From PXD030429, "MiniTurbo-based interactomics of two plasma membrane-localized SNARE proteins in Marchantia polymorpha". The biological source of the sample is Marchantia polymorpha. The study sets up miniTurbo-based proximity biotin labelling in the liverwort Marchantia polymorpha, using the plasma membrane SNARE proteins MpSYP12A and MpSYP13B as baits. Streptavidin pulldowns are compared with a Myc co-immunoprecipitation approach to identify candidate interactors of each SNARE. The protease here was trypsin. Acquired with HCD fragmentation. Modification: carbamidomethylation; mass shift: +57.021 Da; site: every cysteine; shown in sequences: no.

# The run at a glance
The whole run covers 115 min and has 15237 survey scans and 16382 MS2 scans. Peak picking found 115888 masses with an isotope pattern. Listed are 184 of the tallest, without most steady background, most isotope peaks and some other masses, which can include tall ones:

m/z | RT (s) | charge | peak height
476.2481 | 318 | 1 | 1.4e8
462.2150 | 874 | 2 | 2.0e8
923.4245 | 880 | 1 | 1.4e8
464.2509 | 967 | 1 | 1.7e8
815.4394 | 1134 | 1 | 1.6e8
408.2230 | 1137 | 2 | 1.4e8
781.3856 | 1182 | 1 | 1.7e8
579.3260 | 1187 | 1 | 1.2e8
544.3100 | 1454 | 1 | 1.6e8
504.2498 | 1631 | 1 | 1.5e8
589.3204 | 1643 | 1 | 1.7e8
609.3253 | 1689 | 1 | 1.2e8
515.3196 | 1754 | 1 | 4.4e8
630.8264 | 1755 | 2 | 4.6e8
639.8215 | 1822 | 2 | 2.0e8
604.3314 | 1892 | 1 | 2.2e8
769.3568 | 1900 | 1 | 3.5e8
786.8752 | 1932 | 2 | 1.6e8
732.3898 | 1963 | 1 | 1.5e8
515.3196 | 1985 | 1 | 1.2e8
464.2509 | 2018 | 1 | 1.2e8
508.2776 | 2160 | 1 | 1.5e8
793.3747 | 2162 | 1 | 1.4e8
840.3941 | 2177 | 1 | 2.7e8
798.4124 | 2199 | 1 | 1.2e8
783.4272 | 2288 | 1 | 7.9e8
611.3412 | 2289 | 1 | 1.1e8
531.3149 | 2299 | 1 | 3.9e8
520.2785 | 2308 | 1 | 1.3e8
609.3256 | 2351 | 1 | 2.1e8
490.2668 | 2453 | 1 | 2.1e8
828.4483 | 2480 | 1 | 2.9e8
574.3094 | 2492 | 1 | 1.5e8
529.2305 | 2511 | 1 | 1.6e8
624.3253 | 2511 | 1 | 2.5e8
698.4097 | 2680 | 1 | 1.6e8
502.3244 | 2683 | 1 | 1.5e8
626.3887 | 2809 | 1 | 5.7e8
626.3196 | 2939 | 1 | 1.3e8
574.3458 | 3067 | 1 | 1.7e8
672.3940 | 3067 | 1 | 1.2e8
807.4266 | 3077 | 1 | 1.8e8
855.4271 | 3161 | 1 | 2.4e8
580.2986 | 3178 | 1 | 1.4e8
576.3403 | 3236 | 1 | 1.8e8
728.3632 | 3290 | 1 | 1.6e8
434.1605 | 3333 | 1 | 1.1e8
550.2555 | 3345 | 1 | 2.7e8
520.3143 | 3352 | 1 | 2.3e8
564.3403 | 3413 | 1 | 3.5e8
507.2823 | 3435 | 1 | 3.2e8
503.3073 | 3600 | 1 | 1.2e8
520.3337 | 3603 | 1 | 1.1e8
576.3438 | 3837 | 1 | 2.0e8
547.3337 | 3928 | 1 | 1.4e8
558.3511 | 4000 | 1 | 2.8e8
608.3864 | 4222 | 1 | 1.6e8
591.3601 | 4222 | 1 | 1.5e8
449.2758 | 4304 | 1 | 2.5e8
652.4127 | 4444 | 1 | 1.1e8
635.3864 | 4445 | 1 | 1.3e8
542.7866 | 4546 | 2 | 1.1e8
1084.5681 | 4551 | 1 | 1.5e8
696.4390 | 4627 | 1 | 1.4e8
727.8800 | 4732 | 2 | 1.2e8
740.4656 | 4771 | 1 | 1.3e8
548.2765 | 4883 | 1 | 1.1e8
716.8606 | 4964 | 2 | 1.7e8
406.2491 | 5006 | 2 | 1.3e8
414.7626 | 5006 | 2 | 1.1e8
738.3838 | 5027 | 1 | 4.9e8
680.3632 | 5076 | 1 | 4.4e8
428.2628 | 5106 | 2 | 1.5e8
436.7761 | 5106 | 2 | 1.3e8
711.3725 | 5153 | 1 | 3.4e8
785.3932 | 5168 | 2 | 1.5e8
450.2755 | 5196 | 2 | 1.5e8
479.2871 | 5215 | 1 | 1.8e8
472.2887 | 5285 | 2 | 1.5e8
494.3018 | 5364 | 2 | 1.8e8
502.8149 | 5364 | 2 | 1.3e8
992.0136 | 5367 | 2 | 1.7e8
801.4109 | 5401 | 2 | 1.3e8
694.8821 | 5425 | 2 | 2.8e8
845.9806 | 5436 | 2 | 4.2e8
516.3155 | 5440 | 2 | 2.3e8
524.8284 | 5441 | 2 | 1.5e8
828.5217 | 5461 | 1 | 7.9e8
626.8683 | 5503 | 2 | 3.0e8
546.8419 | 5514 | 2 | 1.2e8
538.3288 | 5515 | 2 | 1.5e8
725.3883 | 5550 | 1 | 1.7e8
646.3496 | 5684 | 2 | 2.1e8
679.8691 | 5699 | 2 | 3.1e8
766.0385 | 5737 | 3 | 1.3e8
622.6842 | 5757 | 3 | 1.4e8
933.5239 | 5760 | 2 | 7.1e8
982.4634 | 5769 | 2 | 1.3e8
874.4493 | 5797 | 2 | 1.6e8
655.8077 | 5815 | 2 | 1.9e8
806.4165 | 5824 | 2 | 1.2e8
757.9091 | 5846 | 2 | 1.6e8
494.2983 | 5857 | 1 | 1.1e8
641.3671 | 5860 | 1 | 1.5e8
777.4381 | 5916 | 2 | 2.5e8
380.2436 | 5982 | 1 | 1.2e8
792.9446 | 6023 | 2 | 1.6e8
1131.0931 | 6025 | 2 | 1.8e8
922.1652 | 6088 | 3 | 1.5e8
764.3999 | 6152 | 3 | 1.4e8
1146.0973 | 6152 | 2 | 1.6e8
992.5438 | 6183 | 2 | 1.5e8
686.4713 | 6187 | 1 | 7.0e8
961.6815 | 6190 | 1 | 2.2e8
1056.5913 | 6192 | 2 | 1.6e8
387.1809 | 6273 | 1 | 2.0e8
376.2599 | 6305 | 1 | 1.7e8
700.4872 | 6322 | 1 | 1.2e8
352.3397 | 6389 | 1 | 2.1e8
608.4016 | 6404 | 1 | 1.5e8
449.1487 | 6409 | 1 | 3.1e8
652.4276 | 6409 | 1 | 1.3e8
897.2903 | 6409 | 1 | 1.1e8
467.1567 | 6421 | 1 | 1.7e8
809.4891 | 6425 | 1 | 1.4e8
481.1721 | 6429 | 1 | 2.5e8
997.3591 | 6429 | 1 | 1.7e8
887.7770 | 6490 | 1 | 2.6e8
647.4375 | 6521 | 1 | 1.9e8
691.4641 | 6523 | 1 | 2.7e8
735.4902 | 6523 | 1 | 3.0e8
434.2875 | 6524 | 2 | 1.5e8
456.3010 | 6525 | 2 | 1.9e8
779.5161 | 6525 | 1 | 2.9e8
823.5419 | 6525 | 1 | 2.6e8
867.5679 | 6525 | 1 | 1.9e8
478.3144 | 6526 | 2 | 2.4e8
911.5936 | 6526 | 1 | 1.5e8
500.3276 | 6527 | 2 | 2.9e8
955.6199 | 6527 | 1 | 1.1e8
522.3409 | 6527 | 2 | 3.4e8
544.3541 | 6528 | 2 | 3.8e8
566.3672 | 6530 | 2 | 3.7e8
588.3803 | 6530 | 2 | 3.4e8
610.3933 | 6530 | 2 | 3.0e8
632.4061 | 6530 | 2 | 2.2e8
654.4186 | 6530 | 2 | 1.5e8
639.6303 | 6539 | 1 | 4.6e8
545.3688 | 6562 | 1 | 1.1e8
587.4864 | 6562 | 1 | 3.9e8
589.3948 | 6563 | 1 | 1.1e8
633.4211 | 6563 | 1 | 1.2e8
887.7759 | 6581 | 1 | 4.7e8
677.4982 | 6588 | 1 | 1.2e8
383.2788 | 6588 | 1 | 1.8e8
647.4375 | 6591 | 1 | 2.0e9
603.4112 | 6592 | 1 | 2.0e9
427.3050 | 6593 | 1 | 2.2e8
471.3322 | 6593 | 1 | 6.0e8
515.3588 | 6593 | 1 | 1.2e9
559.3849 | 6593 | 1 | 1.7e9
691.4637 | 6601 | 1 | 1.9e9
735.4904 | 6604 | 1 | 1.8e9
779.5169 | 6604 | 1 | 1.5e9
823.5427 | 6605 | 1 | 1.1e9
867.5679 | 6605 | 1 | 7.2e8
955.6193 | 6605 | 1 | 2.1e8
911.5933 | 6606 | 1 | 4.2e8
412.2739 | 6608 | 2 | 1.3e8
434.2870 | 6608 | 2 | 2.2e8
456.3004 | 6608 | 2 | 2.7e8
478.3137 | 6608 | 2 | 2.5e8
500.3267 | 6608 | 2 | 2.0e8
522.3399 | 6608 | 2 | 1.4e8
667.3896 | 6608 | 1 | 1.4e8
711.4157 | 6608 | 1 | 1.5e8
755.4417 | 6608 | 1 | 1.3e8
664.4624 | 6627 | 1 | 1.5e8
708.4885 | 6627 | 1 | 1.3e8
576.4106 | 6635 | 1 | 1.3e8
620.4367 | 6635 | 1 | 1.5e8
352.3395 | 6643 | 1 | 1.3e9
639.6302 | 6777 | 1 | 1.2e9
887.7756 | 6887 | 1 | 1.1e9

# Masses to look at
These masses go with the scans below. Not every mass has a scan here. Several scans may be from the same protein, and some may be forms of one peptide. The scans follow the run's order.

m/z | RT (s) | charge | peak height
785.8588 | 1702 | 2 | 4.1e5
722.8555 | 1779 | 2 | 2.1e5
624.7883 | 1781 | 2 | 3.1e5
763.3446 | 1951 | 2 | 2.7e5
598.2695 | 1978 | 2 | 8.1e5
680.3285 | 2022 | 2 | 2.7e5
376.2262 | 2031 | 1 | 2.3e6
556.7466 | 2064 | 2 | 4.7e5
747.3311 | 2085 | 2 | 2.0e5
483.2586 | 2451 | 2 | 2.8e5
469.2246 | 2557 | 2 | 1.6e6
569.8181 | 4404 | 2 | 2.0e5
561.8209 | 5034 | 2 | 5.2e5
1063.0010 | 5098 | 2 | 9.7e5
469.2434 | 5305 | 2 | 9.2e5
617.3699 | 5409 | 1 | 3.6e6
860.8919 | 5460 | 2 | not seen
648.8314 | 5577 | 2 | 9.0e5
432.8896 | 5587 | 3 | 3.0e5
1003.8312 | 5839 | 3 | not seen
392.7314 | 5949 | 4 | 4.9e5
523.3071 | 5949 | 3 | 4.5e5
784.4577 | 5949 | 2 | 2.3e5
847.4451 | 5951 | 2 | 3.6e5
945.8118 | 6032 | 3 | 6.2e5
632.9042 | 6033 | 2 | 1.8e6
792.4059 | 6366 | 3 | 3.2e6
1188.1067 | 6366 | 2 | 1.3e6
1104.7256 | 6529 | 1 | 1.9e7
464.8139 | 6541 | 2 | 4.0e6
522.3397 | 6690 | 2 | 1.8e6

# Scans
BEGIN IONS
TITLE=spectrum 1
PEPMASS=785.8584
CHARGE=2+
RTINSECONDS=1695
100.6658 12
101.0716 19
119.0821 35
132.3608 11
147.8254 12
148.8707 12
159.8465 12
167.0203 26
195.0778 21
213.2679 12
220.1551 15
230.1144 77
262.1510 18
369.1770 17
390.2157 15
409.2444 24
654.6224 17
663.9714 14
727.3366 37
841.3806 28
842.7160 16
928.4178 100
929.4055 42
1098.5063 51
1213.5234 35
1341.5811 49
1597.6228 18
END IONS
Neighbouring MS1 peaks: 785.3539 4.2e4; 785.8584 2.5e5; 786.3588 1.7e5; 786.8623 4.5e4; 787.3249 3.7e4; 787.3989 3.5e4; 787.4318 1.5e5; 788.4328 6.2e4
Candidates:
  TQQDGISNSYSQSR (confidence 99%)
Fragment annotation: 101.0716: immonium Q, 230.1144: b2, 262.1510: y2, 390.2157: y3, 727.3366: y6, 841.3806: y7, 928.4178: y8, 1098.5063: y10, 1213.5234: y11, 1341.5811: y12

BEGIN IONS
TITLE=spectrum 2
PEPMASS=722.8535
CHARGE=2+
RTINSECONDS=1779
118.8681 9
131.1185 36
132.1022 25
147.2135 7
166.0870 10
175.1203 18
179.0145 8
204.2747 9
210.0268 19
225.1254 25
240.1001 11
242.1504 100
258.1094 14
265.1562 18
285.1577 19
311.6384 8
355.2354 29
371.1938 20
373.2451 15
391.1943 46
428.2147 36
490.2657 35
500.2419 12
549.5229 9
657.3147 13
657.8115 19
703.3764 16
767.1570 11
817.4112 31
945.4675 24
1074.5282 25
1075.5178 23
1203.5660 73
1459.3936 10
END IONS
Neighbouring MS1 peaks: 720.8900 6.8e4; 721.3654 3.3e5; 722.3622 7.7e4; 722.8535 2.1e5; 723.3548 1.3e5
Candidates:
  IQEEQNNVVSER (confidence 99%)
Fragment annotation: 175.1203: y1, 225.1254: b2-NH3, 240.1001: int(QE-H2O), 242.1504: b2, 258.1094: int(QE), 371.1938: b3, 391.1943: y3, 490.2657: y4, 500.2419: b4, 657.3147: y11-H2O 2+, 657.8115: y11-NH3 2+, 703.3764: y6, 817.4112: y7, 945.4675: y8, 1074.5282: y9, 1203.5660: y10

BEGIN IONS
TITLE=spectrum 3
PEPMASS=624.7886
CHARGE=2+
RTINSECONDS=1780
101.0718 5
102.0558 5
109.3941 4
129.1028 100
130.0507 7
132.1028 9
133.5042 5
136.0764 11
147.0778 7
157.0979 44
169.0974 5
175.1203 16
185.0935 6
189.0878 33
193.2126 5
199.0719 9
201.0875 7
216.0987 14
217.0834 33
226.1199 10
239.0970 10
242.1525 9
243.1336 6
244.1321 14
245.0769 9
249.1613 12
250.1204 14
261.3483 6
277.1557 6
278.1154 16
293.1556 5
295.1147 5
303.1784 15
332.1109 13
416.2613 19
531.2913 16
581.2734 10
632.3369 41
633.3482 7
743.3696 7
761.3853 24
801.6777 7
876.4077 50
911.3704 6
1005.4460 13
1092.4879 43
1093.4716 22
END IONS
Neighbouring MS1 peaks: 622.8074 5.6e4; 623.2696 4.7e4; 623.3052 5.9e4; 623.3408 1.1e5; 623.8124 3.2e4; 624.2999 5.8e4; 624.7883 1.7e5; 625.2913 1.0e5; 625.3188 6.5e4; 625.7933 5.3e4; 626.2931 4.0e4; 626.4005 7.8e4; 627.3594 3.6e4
Candidates:
  GVSEDETDIQR (confidence 99%)
Fragment annotation: 101.0718: immonium Q, 102.0558: immonium E, 129.1028: a2, 157.0979: b2, 175.1203: y1, 189.0878: int(SE-CO), 199.0719: int(SE-H2O), 217.0834: int(SE), 226.1199: b3-H2O, 242.1525: int(IQ), 244.1321: b3, 245.0769: int(ED), 303.1784: y2, 332.1109: int(SED), 416.2613: y3, 531.2913: y4, 632.3369: y5, 743.3696: y6-H2O, 761.3853: y6, 876.4077: y7, 1005.4460: y8, 1092.4879: y9

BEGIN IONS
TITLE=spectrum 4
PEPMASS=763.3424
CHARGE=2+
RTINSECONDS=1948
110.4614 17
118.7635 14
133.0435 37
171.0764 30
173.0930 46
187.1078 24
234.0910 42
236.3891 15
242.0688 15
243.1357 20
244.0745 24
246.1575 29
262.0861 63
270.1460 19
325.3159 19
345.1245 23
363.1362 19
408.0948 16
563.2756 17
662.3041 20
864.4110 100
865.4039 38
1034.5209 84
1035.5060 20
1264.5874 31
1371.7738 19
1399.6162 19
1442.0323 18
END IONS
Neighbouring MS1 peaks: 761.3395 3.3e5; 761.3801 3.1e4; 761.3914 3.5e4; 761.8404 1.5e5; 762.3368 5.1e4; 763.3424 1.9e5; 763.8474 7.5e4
Candidates:
  CTTEGLTTTEGEAR (confidence 90%)
Fragment annotation: 133.0435: a1, 234.0910: a2, 244.0745: b2-H2O, 246.1575: y2, 262.0861: b2, 345.1245: b3-H2O, 363.1362: b3, 662.3041: y6, 864.4110: y8, 1034.5209: y10, 1264.5874: y12

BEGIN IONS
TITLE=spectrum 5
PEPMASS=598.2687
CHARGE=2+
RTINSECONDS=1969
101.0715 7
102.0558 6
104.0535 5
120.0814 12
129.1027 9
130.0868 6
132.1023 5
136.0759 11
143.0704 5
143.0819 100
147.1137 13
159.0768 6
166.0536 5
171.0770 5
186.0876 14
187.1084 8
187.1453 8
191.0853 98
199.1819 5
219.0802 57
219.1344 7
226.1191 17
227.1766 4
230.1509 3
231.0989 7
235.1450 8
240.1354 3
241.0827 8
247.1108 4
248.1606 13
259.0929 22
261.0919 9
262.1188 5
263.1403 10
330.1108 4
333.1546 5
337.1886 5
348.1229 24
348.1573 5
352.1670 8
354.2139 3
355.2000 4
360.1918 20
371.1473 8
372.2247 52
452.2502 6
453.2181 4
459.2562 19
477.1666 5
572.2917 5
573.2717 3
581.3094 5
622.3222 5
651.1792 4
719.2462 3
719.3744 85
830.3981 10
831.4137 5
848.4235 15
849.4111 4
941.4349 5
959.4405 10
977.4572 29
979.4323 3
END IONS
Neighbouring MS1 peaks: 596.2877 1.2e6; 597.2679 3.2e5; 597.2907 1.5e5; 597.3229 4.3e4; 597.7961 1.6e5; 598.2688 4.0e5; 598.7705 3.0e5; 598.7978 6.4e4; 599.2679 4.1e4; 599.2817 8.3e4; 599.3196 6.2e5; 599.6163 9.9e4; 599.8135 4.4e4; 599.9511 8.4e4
Candidates:
  SMEEPYSPQK (confidence 99%)
Fragment annotation: 101.0715: immonium Q, 102.0558: immonium E, 104.0535: immonium M, 129.1027: y1-H2O, 130.0868: y1-NH3, 136.0759: immonium Y, 147.1137: y1, 191.0853: a2, 219.0802: b2, 226.1191: int(PQ), 231.0989: int(EE-CO), 241.0827: int(EE-H2O), 259.0929: int(EE), 261.0919: int(ME), 330.1108: b3-H2O, 348.1229: b3, 348.1573: int(PYS), 354.2139: y3-H2O, 355.2000: y3-NH3, 360.1918: y6 2+, 372.2247: y3, 459.2562: y4, 477.1666: b4, 573.2717: int(PYSPQ), 622.3222: y5, 719.3744: y6, 830.3981: y7-H2O, 848.4235: y7, 959.4405: y8-H2O, 977.4572: y8

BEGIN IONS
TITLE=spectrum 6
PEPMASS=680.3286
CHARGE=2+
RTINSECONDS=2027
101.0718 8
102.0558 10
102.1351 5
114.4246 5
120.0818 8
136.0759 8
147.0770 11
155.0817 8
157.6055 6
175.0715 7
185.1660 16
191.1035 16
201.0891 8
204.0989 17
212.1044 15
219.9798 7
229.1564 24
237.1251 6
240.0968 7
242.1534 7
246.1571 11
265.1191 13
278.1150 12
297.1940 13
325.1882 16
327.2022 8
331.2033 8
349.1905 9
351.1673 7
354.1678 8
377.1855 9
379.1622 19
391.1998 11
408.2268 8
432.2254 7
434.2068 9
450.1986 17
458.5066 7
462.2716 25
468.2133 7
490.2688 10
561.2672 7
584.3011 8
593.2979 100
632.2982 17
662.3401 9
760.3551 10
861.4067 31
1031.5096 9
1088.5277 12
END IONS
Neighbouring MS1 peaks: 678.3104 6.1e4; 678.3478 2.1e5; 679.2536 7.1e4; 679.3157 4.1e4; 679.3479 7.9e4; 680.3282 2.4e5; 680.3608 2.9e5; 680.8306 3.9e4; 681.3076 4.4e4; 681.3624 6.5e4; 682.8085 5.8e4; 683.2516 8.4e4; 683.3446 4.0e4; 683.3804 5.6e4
Candidates:
  SSPGGLTQAEGEAR (confidence 99%)
Fragment annotation: 101.0718: immonium Q, 102.0558: immonium E, 147.0770: a2, 175.0715: b2, 212.1044: int(PGG), 246.1571: y2, 325.1882: int(PGGL), 432.2254: y4, 561.2672: y5, 584.3011: y12-H2O 2+, 593.2979: y12 2+, 632.2982: y6, 760.3551: y7, 861.4067: y8, 1031.5096: y10, 1088.5277: y11

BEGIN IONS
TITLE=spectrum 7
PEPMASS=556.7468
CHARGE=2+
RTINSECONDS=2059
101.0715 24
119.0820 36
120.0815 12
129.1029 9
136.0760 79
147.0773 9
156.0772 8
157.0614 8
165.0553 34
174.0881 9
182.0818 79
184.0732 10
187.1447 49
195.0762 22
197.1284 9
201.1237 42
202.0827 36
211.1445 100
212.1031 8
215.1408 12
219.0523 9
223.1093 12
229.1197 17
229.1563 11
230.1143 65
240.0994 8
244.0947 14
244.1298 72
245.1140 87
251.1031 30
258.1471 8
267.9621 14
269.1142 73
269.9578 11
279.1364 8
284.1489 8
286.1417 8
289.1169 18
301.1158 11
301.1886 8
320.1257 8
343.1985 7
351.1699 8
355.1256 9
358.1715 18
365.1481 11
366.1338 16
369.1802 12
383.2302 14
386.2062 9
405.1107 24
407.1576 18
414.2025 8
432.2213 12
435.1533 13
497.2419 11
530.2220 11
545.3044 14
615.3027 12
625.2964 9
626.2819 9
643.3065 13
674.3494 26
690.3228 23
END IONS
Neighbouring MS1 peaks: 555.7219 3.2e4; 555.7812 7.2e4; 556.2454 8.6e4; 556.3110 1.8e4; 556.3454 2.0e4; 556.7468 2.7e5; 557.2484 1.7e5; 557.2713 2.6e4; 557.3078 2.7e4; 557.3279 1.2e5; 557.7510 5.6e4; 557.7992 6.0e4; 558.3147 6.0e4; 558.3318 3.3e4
Candidates:
  TQQDGISNSY (confidence 99%)
Fragment annotation: 101.0715: immonium Q, 136.0760: immonium Y, 182.0818: y1, 212.1031: b2-H2O, 230.1143: b2, 251.1031: y2-H2O, 258.1471: int(GIS), 269.1142: y2, 286.1417: int(DGI), 289.1169: int(SNS), 301.1158: int(QDG), 358.1715: b3, 365.1481: y3-H2O, 366.1338: y3-NH3, 414.2025: int(QDGI), 530.2220: b5, 625.2964: b6-H2O, 626.2819: b6-NH3, 643.3065: b6

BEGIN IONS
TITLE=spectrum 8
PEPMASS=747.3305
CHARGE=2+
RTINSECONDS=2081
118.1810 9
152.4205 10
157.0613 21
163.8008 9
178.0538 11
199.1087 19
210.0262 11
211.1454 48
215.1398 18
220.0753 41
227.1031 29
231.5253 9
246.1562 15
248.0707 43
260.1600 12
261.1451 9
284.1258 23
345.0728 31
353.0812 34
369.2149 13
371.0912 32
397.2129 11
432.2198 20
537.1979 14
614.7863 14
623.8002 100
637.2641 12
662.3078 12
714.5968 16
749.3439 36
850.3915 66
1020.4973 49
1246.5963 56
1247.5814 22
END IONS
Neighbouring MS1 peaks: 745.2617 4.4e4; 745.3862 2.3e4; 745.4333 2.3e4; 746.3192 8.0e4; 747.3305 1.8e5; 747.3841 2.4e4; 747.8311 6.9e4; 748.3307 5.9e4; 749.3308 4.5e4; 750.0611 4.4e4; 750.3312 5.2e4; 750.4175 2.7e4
Candidates:
  CSPEGLTSTEGEAR (confidence 99%)
Fragment annotation: 199.1087: int(PE-CO), 215.1398: int(LT), 220.0753: a2, 227.1031: int(PE), 246.1562: y2, 248.0707: b2, 284.1258: int(PEG), 432.2198: y4, 623.8002: y12 2+, 662.3078: y6, 749.3439: y7, 850.3915: y8, 1020.4973: y10, 1246.5963: y12

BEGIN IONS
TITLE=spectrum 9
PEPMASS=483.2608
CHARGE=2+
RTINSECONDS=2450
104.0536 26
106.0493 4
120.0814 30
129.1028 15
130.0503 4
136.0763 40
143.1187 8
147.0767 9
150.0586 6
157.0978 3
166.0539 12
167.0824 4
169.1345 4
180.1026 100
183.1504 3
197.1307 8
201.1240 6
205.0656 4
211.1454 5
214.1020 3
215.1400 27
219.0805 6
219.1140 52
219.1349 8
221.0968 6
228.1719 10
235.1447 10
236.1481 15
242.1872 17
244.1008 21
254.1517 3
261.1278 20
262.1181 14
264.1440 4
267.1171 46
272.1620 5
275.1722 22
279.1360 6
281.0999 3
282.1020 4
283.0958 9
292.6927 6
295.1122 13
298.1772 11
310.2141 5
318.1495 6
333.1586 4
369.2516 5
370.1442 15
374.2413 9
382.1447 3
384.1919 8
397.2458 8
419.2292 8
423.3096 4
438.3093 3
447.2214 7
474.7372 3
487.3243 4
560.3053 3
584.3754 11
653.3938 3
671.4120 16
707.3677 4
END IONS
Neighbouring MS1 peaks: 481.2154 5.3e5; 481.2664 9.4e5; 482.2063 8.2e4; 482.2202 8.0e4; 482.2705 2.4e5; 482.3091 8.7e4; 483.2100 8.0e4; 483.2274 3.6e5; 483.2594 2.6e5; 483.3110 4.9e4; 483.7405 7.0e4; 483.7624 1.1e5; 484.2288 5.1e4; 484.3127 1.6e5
Candidates:
  YMSPIVKQ (confidence 99%)
Fragment annotation: 104.0536: immonium M, 130.0503: y1-NH3, 136.0763: immonium Y, 147.0767: y1, 267.1171: a2, 275.1722: y2, 292.6927: y5 2+, 295.1122: b2, 298.1772: int(SPI), 310.2141: int(PIV), 374.2413: y3, 382.1447: b3, 397.2458: int(SPIV), 438.3093: int(PIVK), 487.3243: y4, 584.3754: y5, 653.3938: y6-H2O, 671.4120: y6

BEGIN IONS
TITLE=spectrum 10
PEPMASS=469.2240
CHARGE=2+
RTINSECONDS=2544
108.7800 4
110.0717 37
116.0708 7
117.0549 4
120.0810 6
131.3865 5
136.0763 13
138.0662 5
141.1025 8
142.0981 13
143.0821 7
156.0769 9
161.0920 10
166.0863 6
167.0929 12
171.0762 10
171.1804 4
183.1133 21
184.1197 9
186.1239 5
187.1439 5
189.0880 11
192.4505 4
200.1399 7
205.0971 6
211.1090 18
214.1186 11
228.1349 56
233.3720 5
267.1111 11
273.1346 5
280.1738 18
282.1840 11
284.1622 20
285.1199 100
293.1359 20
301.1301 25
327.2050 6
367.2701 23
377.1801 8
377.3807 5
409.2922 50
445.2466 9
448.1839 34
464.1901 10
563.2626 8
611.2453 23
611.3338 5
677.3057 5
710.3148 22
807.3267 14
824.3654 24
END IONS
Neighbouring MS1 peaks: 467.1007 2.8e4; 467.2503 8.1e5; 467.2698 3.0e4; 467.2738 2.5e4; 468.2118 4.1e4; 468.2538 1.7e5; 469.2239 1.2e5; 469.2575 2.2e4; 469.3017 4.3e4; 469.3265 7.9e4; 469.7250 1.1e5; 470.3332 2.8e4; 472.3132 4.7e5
Candidates: none found

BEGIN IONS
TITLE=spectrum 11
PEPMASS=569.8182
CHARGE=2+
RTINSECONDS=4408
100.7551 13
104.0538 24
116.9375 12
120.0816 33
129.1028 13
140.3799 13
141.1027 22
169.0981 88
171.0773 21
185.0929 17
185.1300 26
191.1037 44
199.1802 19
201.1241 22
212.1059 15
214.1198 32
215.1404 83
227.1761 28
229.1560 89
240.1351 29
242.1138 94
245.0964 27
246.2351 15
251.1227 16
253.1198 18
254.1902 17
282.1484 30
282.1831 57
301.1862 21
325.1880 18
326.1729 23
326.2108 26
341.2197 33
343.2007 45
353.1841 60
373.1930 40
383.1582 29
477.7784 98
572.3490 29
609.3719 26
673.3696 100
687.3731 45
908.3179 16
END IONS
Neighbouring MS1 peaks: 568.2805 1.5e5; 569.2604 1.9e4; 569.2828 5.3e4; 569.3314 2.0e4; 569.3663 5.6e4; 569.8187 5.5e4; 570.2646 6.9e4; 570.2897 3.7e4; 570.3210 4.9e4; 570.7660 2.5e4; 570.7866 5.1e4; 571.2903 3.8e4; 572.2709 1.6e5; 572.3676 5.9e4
Candidates:
  [Acetyl]-AAPALPM[Oxidation]KPGK (confidence 95%)
Fragment annotation: 104.0538: immonium M, 129.1028: y1-H2O, 185.0929: b2, 240.1351: int(APA), 282.1484: b3, 282.1831: int(PAL), 301.1862: y3, 325.1880: a4, 353.1841: b4, 373.1930: int(PM[Oxidation]K), 477.7784: y9 2+, 609.3719: y6-CH4SO, 673.3696: y6

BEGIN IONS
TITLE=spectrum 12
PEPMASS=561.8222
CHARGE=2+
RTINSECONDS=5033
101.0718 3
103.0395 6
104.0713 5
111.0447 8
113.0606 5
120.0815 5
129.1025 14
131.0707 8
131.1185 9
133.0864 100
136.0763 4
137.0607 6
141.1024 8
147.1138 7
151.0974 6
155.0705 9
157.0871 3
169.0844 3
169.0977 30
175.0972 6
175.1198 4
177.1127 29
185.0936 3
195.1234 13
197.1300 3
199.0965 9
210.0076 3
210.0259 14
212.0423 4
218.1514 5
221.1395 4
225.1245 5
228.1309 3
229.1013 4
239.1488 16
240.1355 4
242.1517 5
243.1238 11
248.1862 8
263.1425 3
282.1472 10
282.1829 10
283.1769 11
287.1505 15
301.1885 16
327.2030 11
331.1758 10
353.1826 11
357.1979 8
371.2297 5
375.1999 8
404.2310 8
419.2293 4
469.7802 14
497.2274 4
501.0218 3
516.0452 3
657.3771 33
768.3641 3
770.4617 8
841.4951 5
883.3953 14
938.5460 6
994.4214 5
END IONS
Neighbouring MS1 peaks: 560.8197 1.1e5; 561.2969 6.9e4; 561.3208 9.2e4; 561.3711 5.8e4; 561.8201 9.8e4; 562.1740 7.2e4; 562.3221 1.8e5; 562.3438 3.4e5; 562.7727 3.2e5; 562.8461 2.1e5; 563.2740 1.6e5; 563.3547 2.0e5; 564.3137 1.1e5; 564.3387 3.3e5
Relative to scan 11, the neutral mass is about 15.99 Da lighter. The peaks in common include scan 11's b2, b3, b4 and y3. Moved by the same mass, divided by the ion's charge: that scan's y6 to 657.3771, y9 2+ to 469.7802.
Candidates:
  [Acetyl]-AAPALPMKPGK (confidence 99%)
Fragment annotation: 129.1025: y1-H2O, 147.1138: y1, 185.0936: b2, 282.1472: b3, 283.1769: y3-H2O, 301.1885: y3, 353.1826: b4, 469.7802: y9 2+, 657.3771: y6, 770.4617: y7, 841.4951: y8, 938.5460: y9

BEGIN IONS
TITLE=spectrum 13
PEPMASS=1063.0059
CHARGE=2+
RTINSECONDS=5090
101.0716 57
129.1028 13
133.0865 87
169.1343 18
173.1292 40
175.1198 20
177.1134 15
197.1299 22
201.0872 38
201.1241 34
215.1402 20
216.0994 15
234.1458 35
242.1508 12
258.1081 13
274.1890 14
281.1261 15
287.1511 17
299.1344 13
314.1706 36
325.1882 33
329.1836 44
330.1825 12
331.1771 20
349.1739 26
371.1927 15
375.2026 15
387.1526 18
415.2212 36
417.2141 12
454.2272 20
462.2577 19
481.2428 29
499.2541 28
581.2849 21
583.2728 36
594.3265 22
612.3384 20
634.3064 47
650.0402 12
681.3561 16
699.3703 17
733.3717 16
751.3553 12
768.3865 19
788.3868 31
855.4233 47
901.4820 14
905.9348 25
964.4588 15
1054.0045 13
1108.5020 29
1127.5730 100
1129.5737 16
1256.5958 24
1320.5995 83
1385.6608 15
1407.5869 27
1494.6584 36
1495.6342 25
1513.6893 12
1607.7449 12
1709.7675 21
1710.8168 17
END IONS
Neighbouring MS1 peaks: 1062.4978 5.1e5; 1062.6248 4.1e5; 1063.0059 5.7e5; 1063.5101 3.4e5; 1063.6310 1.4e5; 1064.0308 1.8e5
Candidates:
  SLQSTLSSPDSGSGSVGDLDSK selected as M+1 (confidence 99%)
Fragment annotation: 101.0716: immonium Q, 129.1028: y1-H2O, 173.1292: a2, 201.1241: b2, 234.1458: y2, 329.1836: b3, 349.1739: y3, 387.1526: int(SSPD), 462.2577: y4, 499.2541: b5-H2O, 612.3384: b6-H2O, 634.3064: y6, 699.3703: b7-H2O, 733.3717: y7, 964.4588: y10, 1320.5995: y14, 1494.6584: y16, 1607.7449: y17

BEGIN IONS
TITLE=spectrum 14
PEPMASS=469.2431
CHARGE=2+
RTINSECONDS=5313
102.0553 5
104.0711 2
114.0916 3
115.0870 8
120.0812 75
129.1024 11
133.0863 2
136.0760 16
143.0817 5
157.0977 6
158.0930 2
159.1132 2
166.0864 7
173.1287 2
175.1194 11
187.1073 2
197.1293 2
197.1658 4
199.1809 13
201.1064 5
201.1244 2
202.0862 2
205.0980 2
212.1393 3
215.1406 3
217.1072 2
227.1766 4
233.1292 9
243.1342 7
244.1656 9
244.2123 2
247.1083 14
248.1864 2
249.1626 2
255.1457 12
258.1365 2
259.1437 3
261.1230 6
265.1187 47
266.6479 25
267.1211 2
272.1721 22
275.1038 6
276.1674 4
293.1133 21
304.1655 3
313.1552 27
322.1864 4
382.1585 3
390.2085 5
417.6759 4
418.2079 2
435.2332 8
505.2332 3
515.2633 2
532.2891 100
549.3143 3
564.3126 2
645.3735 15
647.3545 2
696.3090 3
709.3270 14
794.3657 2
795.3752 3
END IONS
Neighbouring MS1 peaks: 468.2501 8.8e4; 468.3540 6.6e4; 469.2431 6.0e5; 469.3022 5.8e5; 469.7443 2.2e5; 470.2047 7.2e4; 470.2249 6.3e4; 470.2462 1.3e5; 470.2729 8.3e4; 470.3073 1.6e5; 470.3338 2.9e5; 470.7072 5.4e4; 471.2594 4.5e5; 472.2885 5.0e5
Candidates:
  EYLPYPR (confidence 99%)
Fragment annotation: 102.0553: a1, 136.0760: immonium Y, 158.0930: y1-NH3, 175.1194: y1, 233.1292: int(PY-CO), 255.1457: y2-NH3, 258.1365: y4-NH3 2+, 261.1230: int(PY), 265.1187: a2, 266.6479: y4 2+, 272.1721: y2, 275.1038: b2-H2O, 293.1133: b2, 418.2079: y3-NH3, 435.2332: y3, 515.2633: y4-NH3, 532.2891: y4, 645.3735: y5

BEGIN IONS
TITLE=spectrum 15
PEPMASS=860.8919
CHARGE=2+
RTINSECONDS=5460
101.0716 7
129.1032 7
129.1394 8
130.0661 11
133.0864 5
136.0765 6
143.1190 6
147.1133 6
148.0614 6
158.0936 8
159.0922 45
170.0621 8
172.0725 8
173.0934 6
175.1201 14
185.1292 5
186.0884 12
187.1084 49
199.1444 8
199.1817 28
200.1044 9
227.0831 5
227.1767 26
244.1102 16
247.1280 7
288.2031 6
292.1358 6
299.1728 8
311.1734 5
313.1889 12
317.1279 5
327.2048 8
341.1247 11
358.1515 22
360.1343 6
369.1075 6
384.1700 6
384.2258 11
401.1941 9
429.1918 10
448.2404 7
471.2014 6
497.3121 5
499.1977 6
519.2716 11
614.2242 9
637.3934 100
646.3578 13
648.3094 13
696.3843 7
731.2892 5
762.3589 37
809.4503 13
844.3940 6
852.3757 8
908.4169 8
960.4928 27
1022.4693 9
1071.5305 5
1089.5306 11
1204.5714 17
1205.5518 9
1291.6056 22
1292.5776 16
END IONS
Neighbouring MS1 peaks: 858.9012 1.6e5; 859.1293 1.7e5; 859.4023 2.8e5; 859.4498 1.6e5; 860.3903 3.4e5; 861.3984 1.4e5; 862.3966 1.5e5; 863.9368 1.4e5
Candidates:
  WGNASDEVVNEACLR selected as M+1 (confidence 99%)
Fragment annotation: 158.0936: y1-NH3, 159.0922: immonium W, 175.1201: y1, 244.1102: b2, 288.2031: y2, 313.1889: int(VVN), 341.1247: b3-NH3, 358.1515: b3, 401.1941: a4, 429.1918: b4, 448.2404: y3, 499.1977: b5-NH3, 519.2716: y4, 614.2242: b6-NH3, 648.3094: y5, 762.3589: y6, 844.3940: y7-NH3, 960.4928: y8, 1071.5305: y9-H2O, 1089.5306: y9, 1204.5714: y10, 1291.6056: y11

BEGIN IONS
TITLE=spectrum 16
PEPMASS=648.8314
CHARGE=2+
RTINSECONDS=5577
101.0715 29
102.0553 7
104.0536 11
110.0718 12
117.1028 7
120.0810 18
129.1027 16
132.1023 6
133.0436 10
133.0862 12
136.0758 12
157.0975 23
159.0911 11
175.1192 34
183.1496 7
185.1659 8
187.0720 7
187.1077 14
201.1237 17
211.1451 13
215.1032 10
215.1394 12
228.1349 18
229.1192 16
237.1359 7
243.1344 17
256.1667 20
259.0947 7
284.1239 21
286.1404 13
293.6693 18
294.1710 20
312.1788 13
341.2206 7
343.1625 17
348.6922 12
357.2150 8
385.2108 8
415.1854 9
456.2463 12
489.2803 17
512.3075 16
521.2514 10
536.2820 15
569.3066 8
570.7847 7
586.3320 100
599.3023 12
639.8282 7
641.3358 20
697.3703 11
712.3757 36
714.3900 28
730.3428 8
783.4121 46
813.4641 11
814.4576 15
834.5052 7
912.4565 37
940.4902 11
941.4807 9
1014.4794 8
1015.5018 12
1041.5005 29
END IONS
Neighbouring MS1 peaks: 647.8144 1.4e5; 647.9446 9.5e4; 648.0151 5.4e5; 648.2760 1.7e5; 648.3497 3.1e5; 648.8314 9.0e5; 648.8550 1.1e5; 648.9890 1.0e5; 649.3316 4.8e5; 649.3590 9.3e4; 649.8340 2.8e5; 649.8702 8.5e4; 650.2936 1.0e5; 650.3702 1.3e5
Candidates:
  VGVEEAAETVHR (confidence 99%)
Fragment annotation: 102.0553: immonium E, 110.0718: immonium H, 129.1027: a2, 157.0975: b2, 175.1192: y1, 256.1667: b3, 286.1404: int(GVE), 312.1788: y2, 357.2150: a4, 385.2108: b4, 415.1854: int(GVEE), 521.2514: y9 2+, 570.7847: y10 2+, 599.3023: y11 2+, 639.8282: parent-H2O 2+, 641.3358: y5, 712.3757: y6, 783.4121: y7, 912.4565: y8, 1041.5005: y9

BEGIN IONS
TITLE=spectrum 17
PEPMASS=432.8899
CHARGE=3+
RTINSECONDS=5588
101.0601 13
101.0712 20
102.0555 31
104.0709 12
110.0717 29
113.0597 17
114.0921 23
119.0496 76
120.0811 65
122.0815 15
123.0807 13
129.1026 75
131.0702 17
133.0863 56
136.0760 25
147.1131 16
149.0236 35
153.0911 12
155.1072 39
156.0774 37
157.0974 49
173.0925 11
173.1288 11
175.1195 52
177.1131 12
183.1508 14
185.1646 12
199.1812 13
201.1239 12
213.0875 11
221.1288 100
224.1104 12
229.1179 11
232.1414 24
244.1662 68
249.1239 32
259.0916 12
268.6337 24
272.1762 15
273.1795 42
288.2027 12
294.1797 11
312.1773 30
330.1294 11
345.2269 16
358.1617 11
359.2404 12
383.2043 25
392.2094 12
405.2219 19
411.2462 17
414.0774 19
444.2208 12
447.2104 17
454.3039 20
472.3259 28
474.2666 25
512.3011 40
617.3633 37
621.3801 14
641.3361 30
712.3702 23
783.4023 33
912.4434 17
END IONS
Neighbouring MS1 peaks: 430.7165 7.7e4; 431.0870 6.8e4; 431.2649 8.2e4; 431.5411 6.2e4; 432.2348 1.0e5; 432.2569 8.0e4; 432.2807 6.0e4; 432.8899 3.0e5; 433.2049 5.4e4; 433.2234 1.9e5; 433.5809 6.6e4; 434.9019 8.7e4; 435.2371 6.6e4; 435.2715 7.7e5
The same neutral mass as scan 16, at another charge and at about the same time. Shared peaks include scan 16's b2, y1, y2, y5, y6, y7 and y8.
Candidates:
  VGVEEAAETVHR (confidence 99%)
Fragment annotation: 102.0555: immonium E, 110.0717: immonium H, 129.1026: a2, 157.0974: b2, 175.1195: y1, 312.1773: y2, 330.1294: int(EEA), 358.1617: int(VEE), 383.2043: y7-H2O 2+, 392.2094: y7 2+, 411.2462: y3, 512.3011: y4, 641.3361: y5, 712.3702: y6, 783.4023: y7, 912.4434: y8

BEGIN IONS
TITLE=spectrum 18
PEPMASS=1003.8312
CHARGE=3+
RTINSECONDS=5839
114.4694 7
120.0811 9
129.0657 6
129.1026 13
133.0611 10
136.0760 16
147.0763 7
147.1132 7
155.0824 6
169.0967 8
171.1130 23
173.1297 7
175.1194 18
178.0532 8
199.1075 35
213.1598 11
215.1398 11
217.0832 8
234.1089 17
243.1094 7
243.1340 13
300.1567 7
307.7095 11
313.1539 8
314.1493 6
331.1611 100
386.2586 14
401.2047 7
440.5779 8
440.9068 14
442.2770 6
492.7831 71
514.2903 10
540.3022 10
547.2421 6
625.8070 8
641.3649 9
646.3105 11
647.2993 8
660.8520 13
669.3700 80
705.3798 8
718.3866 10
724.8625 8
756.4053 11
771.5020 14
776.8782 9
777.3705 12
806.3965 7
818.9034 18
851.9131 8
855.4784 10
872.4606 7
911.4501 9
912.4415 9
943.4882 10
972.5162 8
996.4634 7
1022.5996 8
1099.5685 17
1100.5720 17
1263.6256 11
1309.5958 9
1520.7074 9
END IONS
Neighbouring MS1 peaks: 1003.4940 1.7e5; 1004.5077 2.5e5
Candidates: none found

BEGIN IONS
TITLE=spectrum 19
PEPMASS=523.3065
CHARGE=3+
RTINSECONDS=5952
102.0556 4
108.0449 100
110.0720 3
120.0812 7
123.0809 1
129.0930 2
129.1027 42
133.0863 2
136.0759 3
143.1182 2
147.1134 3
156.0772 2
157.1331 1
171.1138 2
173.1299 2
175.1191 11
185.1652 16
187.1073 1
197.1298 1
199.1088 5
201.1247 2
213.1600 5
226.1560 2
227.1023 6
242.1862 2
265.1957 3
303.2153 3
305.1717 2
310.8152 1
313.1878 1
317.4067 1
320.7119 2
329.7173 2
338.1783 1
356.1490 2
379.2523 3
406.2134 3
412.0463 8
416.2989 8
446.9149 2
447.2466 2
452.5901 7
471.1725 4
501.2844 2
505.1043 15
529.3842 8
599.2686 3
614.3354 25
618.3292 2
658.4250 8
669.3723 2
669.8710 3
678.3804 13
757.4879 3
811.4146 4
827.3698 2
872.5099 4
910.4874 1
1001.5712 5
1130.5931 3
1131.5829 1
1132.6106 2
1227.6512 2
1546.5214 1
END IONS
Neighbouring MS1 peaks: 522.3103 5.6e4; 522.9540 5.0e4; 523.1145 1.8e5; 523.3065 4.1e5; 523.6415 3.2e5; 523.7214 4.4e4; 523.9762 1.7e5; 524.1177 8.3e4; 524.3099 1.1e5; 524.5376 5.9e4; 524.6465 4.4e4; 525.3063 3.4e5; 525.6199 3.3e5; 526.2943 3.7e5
Candidates:
  VIKPEEDVEIIKR (confidence 99%)
Fragment annotation: 102.0556: immonium E, 175.1191: y1, 185.1652: a2, 213.1600: b2, 265.1957: y4 2+, 303.2153: y2, 320.7119: y5-H2O 2+, 329.7173: y5 2+, 379.2523: y6 2+, 406.2134: b7 2+, 416.2989: y3, 452.5901: y11 3+, 471.1725: int(PEED), 501.2844: y8 2+, 529.3842: y4, 614.3354: y10 2+, 658.4250: y5, 669.3723: y11-H2O 2+, 669.8710: y11-NH3 2+, 678.3804: y11 2+, 757.4879: y6, 811.4146: b7, 872.5099: y7, 910.4874: b8, 1001.5712: y8, 1130.5931: y9, 1227.6512: y10

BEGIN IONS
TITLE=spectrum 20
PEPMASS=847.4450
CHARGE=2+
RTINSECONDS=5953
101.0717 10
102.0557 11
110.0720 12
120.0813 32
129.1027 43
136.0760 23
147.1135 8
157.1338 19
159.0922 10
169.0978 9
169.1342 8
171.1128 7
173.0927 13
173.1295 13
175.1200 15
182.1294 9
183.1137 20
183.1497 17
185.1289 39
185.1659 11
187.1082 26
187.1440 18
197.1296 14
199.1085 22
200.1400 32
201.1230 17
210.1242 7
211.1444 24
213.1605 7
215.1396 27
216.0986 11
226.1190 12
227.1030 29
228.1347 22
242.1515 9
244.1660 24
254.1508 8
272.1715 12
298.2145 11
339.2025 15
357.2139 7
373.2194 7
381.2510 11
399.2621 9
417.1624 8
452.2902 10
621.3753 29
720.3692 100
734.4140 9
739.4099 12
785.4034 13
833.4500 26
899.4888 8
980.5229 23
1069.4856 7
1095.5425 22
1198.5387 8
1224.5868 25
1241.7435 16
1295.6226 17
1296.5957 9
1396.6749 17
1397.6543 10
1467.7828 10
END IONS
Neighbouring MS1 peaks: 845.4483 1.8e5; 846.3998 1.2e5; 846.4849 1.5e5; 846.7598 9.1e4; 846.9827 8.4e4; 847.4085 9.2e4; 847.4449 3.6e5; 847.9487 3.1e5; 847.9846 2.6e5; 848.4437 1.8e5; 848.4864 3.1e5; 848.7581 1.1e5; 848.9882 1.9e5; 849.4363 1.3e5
Candidates:
  ALITAEDFLPYSTPR (confidence 99%)
Fragment annotation: 102.0557: immonium E, 120.0813: immonium F, 136.0760: immonium Y, 157.1338: a2, 175.1200: y1, 185.1289: b2, 272.1715: y2, 298.2145: b3, 373.2194: y3, 381.2510: b4-H2O, 399.2621: b4, 417.1624: int(TAED), 452.2902: b5-H2O, 720.3692: y6, 833.4500: y7, 980.5229: y8, 1095.5425: y9, 1224.5868: y10, 1295.6226: y11, 1396.6749: y12

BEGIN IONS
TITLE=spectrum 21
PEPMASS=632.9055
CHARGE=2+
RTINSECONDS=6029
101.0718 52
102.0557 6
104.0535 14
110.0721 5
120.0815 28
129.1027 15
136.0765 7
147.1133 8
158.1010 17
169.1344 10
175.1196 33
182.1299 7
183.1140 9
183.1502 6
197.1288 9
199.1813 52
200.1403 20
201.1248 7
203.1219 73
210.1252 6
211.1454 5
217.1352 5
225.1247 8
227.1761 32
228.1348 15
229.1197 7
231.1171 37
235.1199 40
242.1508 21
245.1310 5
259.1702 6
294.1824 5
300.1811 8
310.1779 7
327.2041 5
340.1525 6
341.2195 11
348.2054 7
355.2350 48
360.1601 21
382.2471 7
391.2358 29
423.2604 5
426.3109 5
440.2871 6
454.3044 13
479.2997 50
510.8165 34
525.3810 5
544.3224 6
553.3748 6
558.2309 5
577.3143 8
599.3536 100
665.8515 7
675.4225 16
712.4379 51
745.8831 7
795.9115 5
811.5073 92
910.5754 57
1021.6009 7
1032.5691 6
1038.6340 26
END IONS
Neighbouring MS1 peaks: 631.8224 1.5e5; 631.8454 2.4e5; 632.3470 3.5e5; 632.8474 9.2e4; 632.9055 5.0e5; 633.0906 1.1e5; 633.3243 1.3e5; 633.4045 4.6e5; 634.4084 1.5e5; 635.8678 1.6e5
Candidates:
  LLQVVLPIVDR (confidence 99%)
Fragment annotation: 101.0718: immonium Q, 175.1196: y1, 183.1502: int(LP-CO), 199.1813: a2, 200.1403: int(QV-CO), 211.1454: int(LP), 227.1761: b2, 228.1348: int(QV), 242.1508: int(LQ), 300.1811: y5 2+, 327.2041: int(QVV), 341.2195: int(LQV), 348.2054: y6-NH3 2+, 355.2350: b3, 426.3109: a4, 440.2871: int(LQVV), 454.3044: b4, 510.8165: y9-H2O 2+, 525.3810: a5, 553.3748: b5, 599.3536: y5, 712.4379: y6, 811.5073: y7, 910.5754: y8, 1021.6009: y9-NH3, 1038.6340: y9

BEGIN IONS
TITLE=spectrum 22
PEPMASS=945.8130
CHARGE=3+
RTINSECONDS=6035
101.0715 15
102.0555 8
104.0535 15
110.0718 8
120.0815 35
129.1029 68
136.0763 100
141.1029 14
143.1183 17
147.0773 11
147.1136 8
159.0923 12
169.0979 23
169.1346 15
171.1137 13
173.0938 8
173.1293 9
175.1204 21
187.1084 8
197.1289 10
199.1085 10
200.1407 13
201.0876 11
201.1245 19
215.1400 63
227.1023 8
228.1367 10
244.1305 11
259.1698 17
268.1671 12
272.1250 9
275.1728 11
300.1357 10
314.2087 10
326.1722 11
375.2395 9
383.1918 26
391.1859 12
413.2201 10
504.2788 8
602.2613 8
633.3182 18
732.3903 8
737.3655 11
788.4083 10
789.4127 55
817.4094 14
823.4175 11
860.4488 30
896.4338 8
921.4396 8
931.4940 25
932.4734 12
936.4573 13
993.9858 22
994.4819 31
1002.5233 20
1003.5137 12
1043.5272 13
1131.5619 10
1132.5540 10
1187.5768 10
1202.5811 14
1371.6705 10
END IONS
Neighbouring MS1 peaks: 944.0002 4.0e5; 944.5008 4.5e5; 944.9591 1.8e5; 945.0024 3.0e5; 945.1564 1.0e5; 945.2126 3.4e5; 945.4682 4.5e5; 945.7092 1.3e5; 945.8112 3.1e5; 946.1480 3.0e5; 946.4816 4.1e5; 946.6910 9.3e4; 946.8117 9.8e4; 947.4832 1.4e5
Candidates:
  FAEDLVLKDSAAETAAAEAAAGVEESIR selected as M+1 (confidence 90%)
Fragment annotation: 102.0555: immonium E, 120.0815: immonium F, 175.1204: y1, 228.1367: int(AGV), 244.1305: y4-NH3 2+, 272.1250: int(AAE), 375.2395: y3, 504.2788: y4, 633.3182: y5, 732.3903: y6, 737.3655: b14-NH3 2+, 788.4083: b7, 789.4127: y7, 823.4175: y17 2+, 860.4488: y8, 931.4940: y9, 1002.5233: y10, 1131.5619: y11, 1202.5811: y12, 1371.6705: b13-H2O

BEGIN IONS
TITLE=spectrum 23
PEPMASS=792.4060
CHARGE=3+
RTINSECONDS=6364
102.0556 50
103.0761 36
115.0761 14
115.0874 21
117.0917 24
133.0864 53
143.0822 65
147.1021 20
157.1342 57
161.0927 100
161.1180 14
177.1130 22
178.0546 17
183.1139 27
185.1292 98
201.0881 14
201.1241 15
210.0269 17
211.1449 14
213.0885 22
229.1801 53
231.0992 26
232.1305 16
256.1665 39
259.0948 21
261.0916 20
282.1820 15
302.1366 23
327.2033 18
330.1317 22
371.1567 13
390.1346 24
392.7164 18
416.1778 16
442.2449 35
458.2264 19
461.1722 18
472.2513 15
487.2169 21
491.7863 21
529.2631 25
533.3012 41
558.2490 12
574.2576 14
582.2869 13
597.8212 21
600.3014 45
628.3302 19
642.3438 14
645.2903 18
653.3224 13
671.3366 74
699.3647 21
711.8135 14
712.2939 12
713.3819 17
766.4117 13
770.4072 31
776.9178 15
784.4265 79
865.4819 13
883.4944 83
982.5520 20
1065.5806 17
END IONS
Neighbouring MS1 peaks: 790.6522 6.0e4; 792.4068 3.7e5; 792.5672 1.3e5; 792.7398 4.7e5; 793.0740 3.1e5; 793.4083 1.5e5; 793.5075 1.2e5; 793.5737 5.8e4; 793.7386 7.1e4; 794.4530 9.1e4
Candidates:
  LAASDAAALVVTEASTVMEEALAAA (confidence 90%)
Fragment annotation: 102.0556: immonium E, 143.0822: y2-H2O, 157.1342: a2, 161.0927: y2, 183.1139: int(VT-H2O), 185.1292: b2, 201.0881: int(EA), 201.1241: int(VT), 213.0885: int(TE-H2O), 231.0992: int(TE), 232.1305: y3, 256.1665: b3, 259.0948: int(EE), 261.0916: int(ME), 302.1366: int(TEA), 327.2033: y4-H2O, 330.1317: int(EEA), 390.1346: int(MEE), 458.2264: b5, 461.1722: int(MEEA), 529.2631: b6, 582.2869: b7-H2O, 600.3014: b7, 653.3224: b8-H2O, 671.3366: b8, 766.4117: b9-H2O, 784.4265: b9, 865.4819: b10-H2O, 883.4944: b10, 982.5520: b11

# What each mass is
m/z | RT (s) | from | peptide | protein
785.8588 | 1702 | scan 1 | TQQDGISNSYSQSR | TORTIFOLIA1/SINE1-2 N-terminal domain-containing protein (A0AAF6ARW8)
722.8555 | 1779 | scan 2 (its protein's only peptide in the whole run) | IQEEQNNVVSER | OTU domain-containing protein (A0A176VN84) (rests on one peptide)
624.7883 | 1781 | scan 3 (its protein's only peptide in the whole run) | GVSEDETDIQR | Calcium-transporting ATPase (A0AAF6BNC2) (rests on one peptide)
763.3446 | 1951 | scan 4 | CTTEGLTTTEGEAR | a variant or close relative of Plasma membrane ATPase (A0AAF6B024)
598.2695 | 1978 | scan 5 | SMEEPYSPQK | TORTIFOLIA1/SINE1-2 N-terminal domain-containing protein (A0AAF6ARW8)
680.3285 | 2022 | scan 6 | SSPGGLTQAEGEAR | a variant or close relative of Plasma membrane ATPase (A0AAF6B024)
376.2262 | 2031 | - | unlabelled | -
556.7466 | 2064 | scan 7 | TQQDGISNSY | TORTIFOLIA1/SINE1-2 N-terminal domain-containing protein (A0AAF6ARW8)
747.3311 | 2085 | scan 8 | CSPEGLTSTEGEAR | a variant or close relative of Plasma membrane ATPase (A0AAF6B024)
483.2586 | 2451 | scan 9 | YMSPIVKQ | TORTIFOLIA1/SINE1-2 N-terminal domain-containing protein (A0AAF6ARW8)
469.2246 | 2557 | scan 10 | unlabelled | -
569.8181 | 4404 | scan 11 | [Acetyl]-AAPALPM[Oxidation]KPGK | Small ribosomal subunit protein uS10 domain-containing protein (A0A176W3L7)
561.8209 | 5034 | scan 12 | [Acetyl]-AAPALPMKPGK | Small ribosomal subunit protein uS10 domain-containing protein (A0A176W3L7)
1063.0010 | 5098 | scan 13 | SLQSTLSSPDSGSGSVGDLDSK selected as M+1 | TORTIFOLIA1/SINE1-2 N-terminal domain-containing protein (A0AAF6ARW8)
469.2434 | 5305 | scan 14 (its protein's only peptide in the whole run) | EYLPYPR | NADH dehydrogenase [ubiquinone] 1 alpha subcomplex subunit 11 (A0A176W9C0) (rests on one peptide)
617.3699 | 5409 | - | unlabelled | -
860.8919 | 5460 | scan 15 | WGNASDEVVNEACLR selected as M+1 | TORTIFOLIA1/SINE1-2 N-terminal domain-containing protein (A0AAF6ARW8)
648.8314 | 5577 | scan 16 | VGVEEAAETVHR | Small ribosomal subunit protein uS10 domain-containing protein (A0A176W3L7)
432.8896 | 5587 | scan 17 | VGVEEAAETVHR | Small ribosomal subunit protein uS10 domain-containing protein (A0A176W3L7)
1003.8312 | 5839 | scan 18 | unlabelled | -
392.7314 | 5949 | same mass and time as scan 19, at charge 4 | VIKPEEDVEIIKR | TORTIFOLIA1/SINE1-2 N-terminal domain-containing protein (A0AAF6ARW8)
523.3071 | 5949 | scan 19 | VIKPEEDVEIIKR | TORTIFOLIA1/SINE1-2 N-terminal domain-containing protein (A0AAF6ARW8)
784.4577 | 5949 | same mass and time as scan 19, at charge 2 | VIKPEEDVEIIKR | TORTIFOLIA1/SINE1-2 N-terminal domain-containing protein (A0AAF6ARW8)
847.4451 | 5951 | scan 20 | ALITAEDFLPYSTPR | TORTIFOLIA1/SINE1-2 N-terminal domain-containing protein (A0AAF6ARW8)
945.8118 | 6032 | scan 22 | FAEDLVLKDSAAETAAAEAAAGVEESIR selected as M+1 | alpha-amylase (A0A176VK92)
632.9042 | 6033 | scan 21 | LLQVVLPIVDR | TORTIFOLIA1/SINE1-2 N-terminal domain-containing protein (A0AAF6ARW8)
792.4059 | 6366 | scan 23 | LAASDAAALVVTEASTVMEEALAAA | alpha-amylase (A0A176VK92)
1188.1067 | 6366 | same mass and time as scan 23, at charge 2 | LAASDAAALVVTEASTVMEEALAAA | alpha-amylase (A0A176VK92)
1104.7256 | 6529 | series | probably a PEG-type polymer or detergent, one of a series with steps of C2H4O | -
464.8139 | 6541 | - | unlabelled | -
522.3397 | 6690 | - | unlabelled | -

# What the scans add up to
- Scans 1, 5, 7, 9, 13, 15, 19, 20 and 21: 9 peptides of TORTIFOLIA1/SINE1-2 N-terminal domain-containing protein (Mp_1g19470, A0AAF6ARW8). These scans cover residues 14-21, 174-188, 255-265, 682-691, 694-708, 713-734 and 835-861 of its 970 residues.
- Scans 4, 6 and 8: 3 peptides of Plasma membrane ATPase (Mp_3g12390, A0AAF6B024) or of its close relatives.
- Scans 11, 12, 16 and 17: 2 peptides of Small ribosomal subunit protein uS10 domain-containing protein (AXG93_4009s1220, A0A176W3L7). These scans cover residues 2-24 of its 126 residues.
- Scans 22 and 23: 2 peptides of alpha-amylase (AXG93_868s1480, A0A176VK92). These scans cover residues 219-271 of its 1002 residues.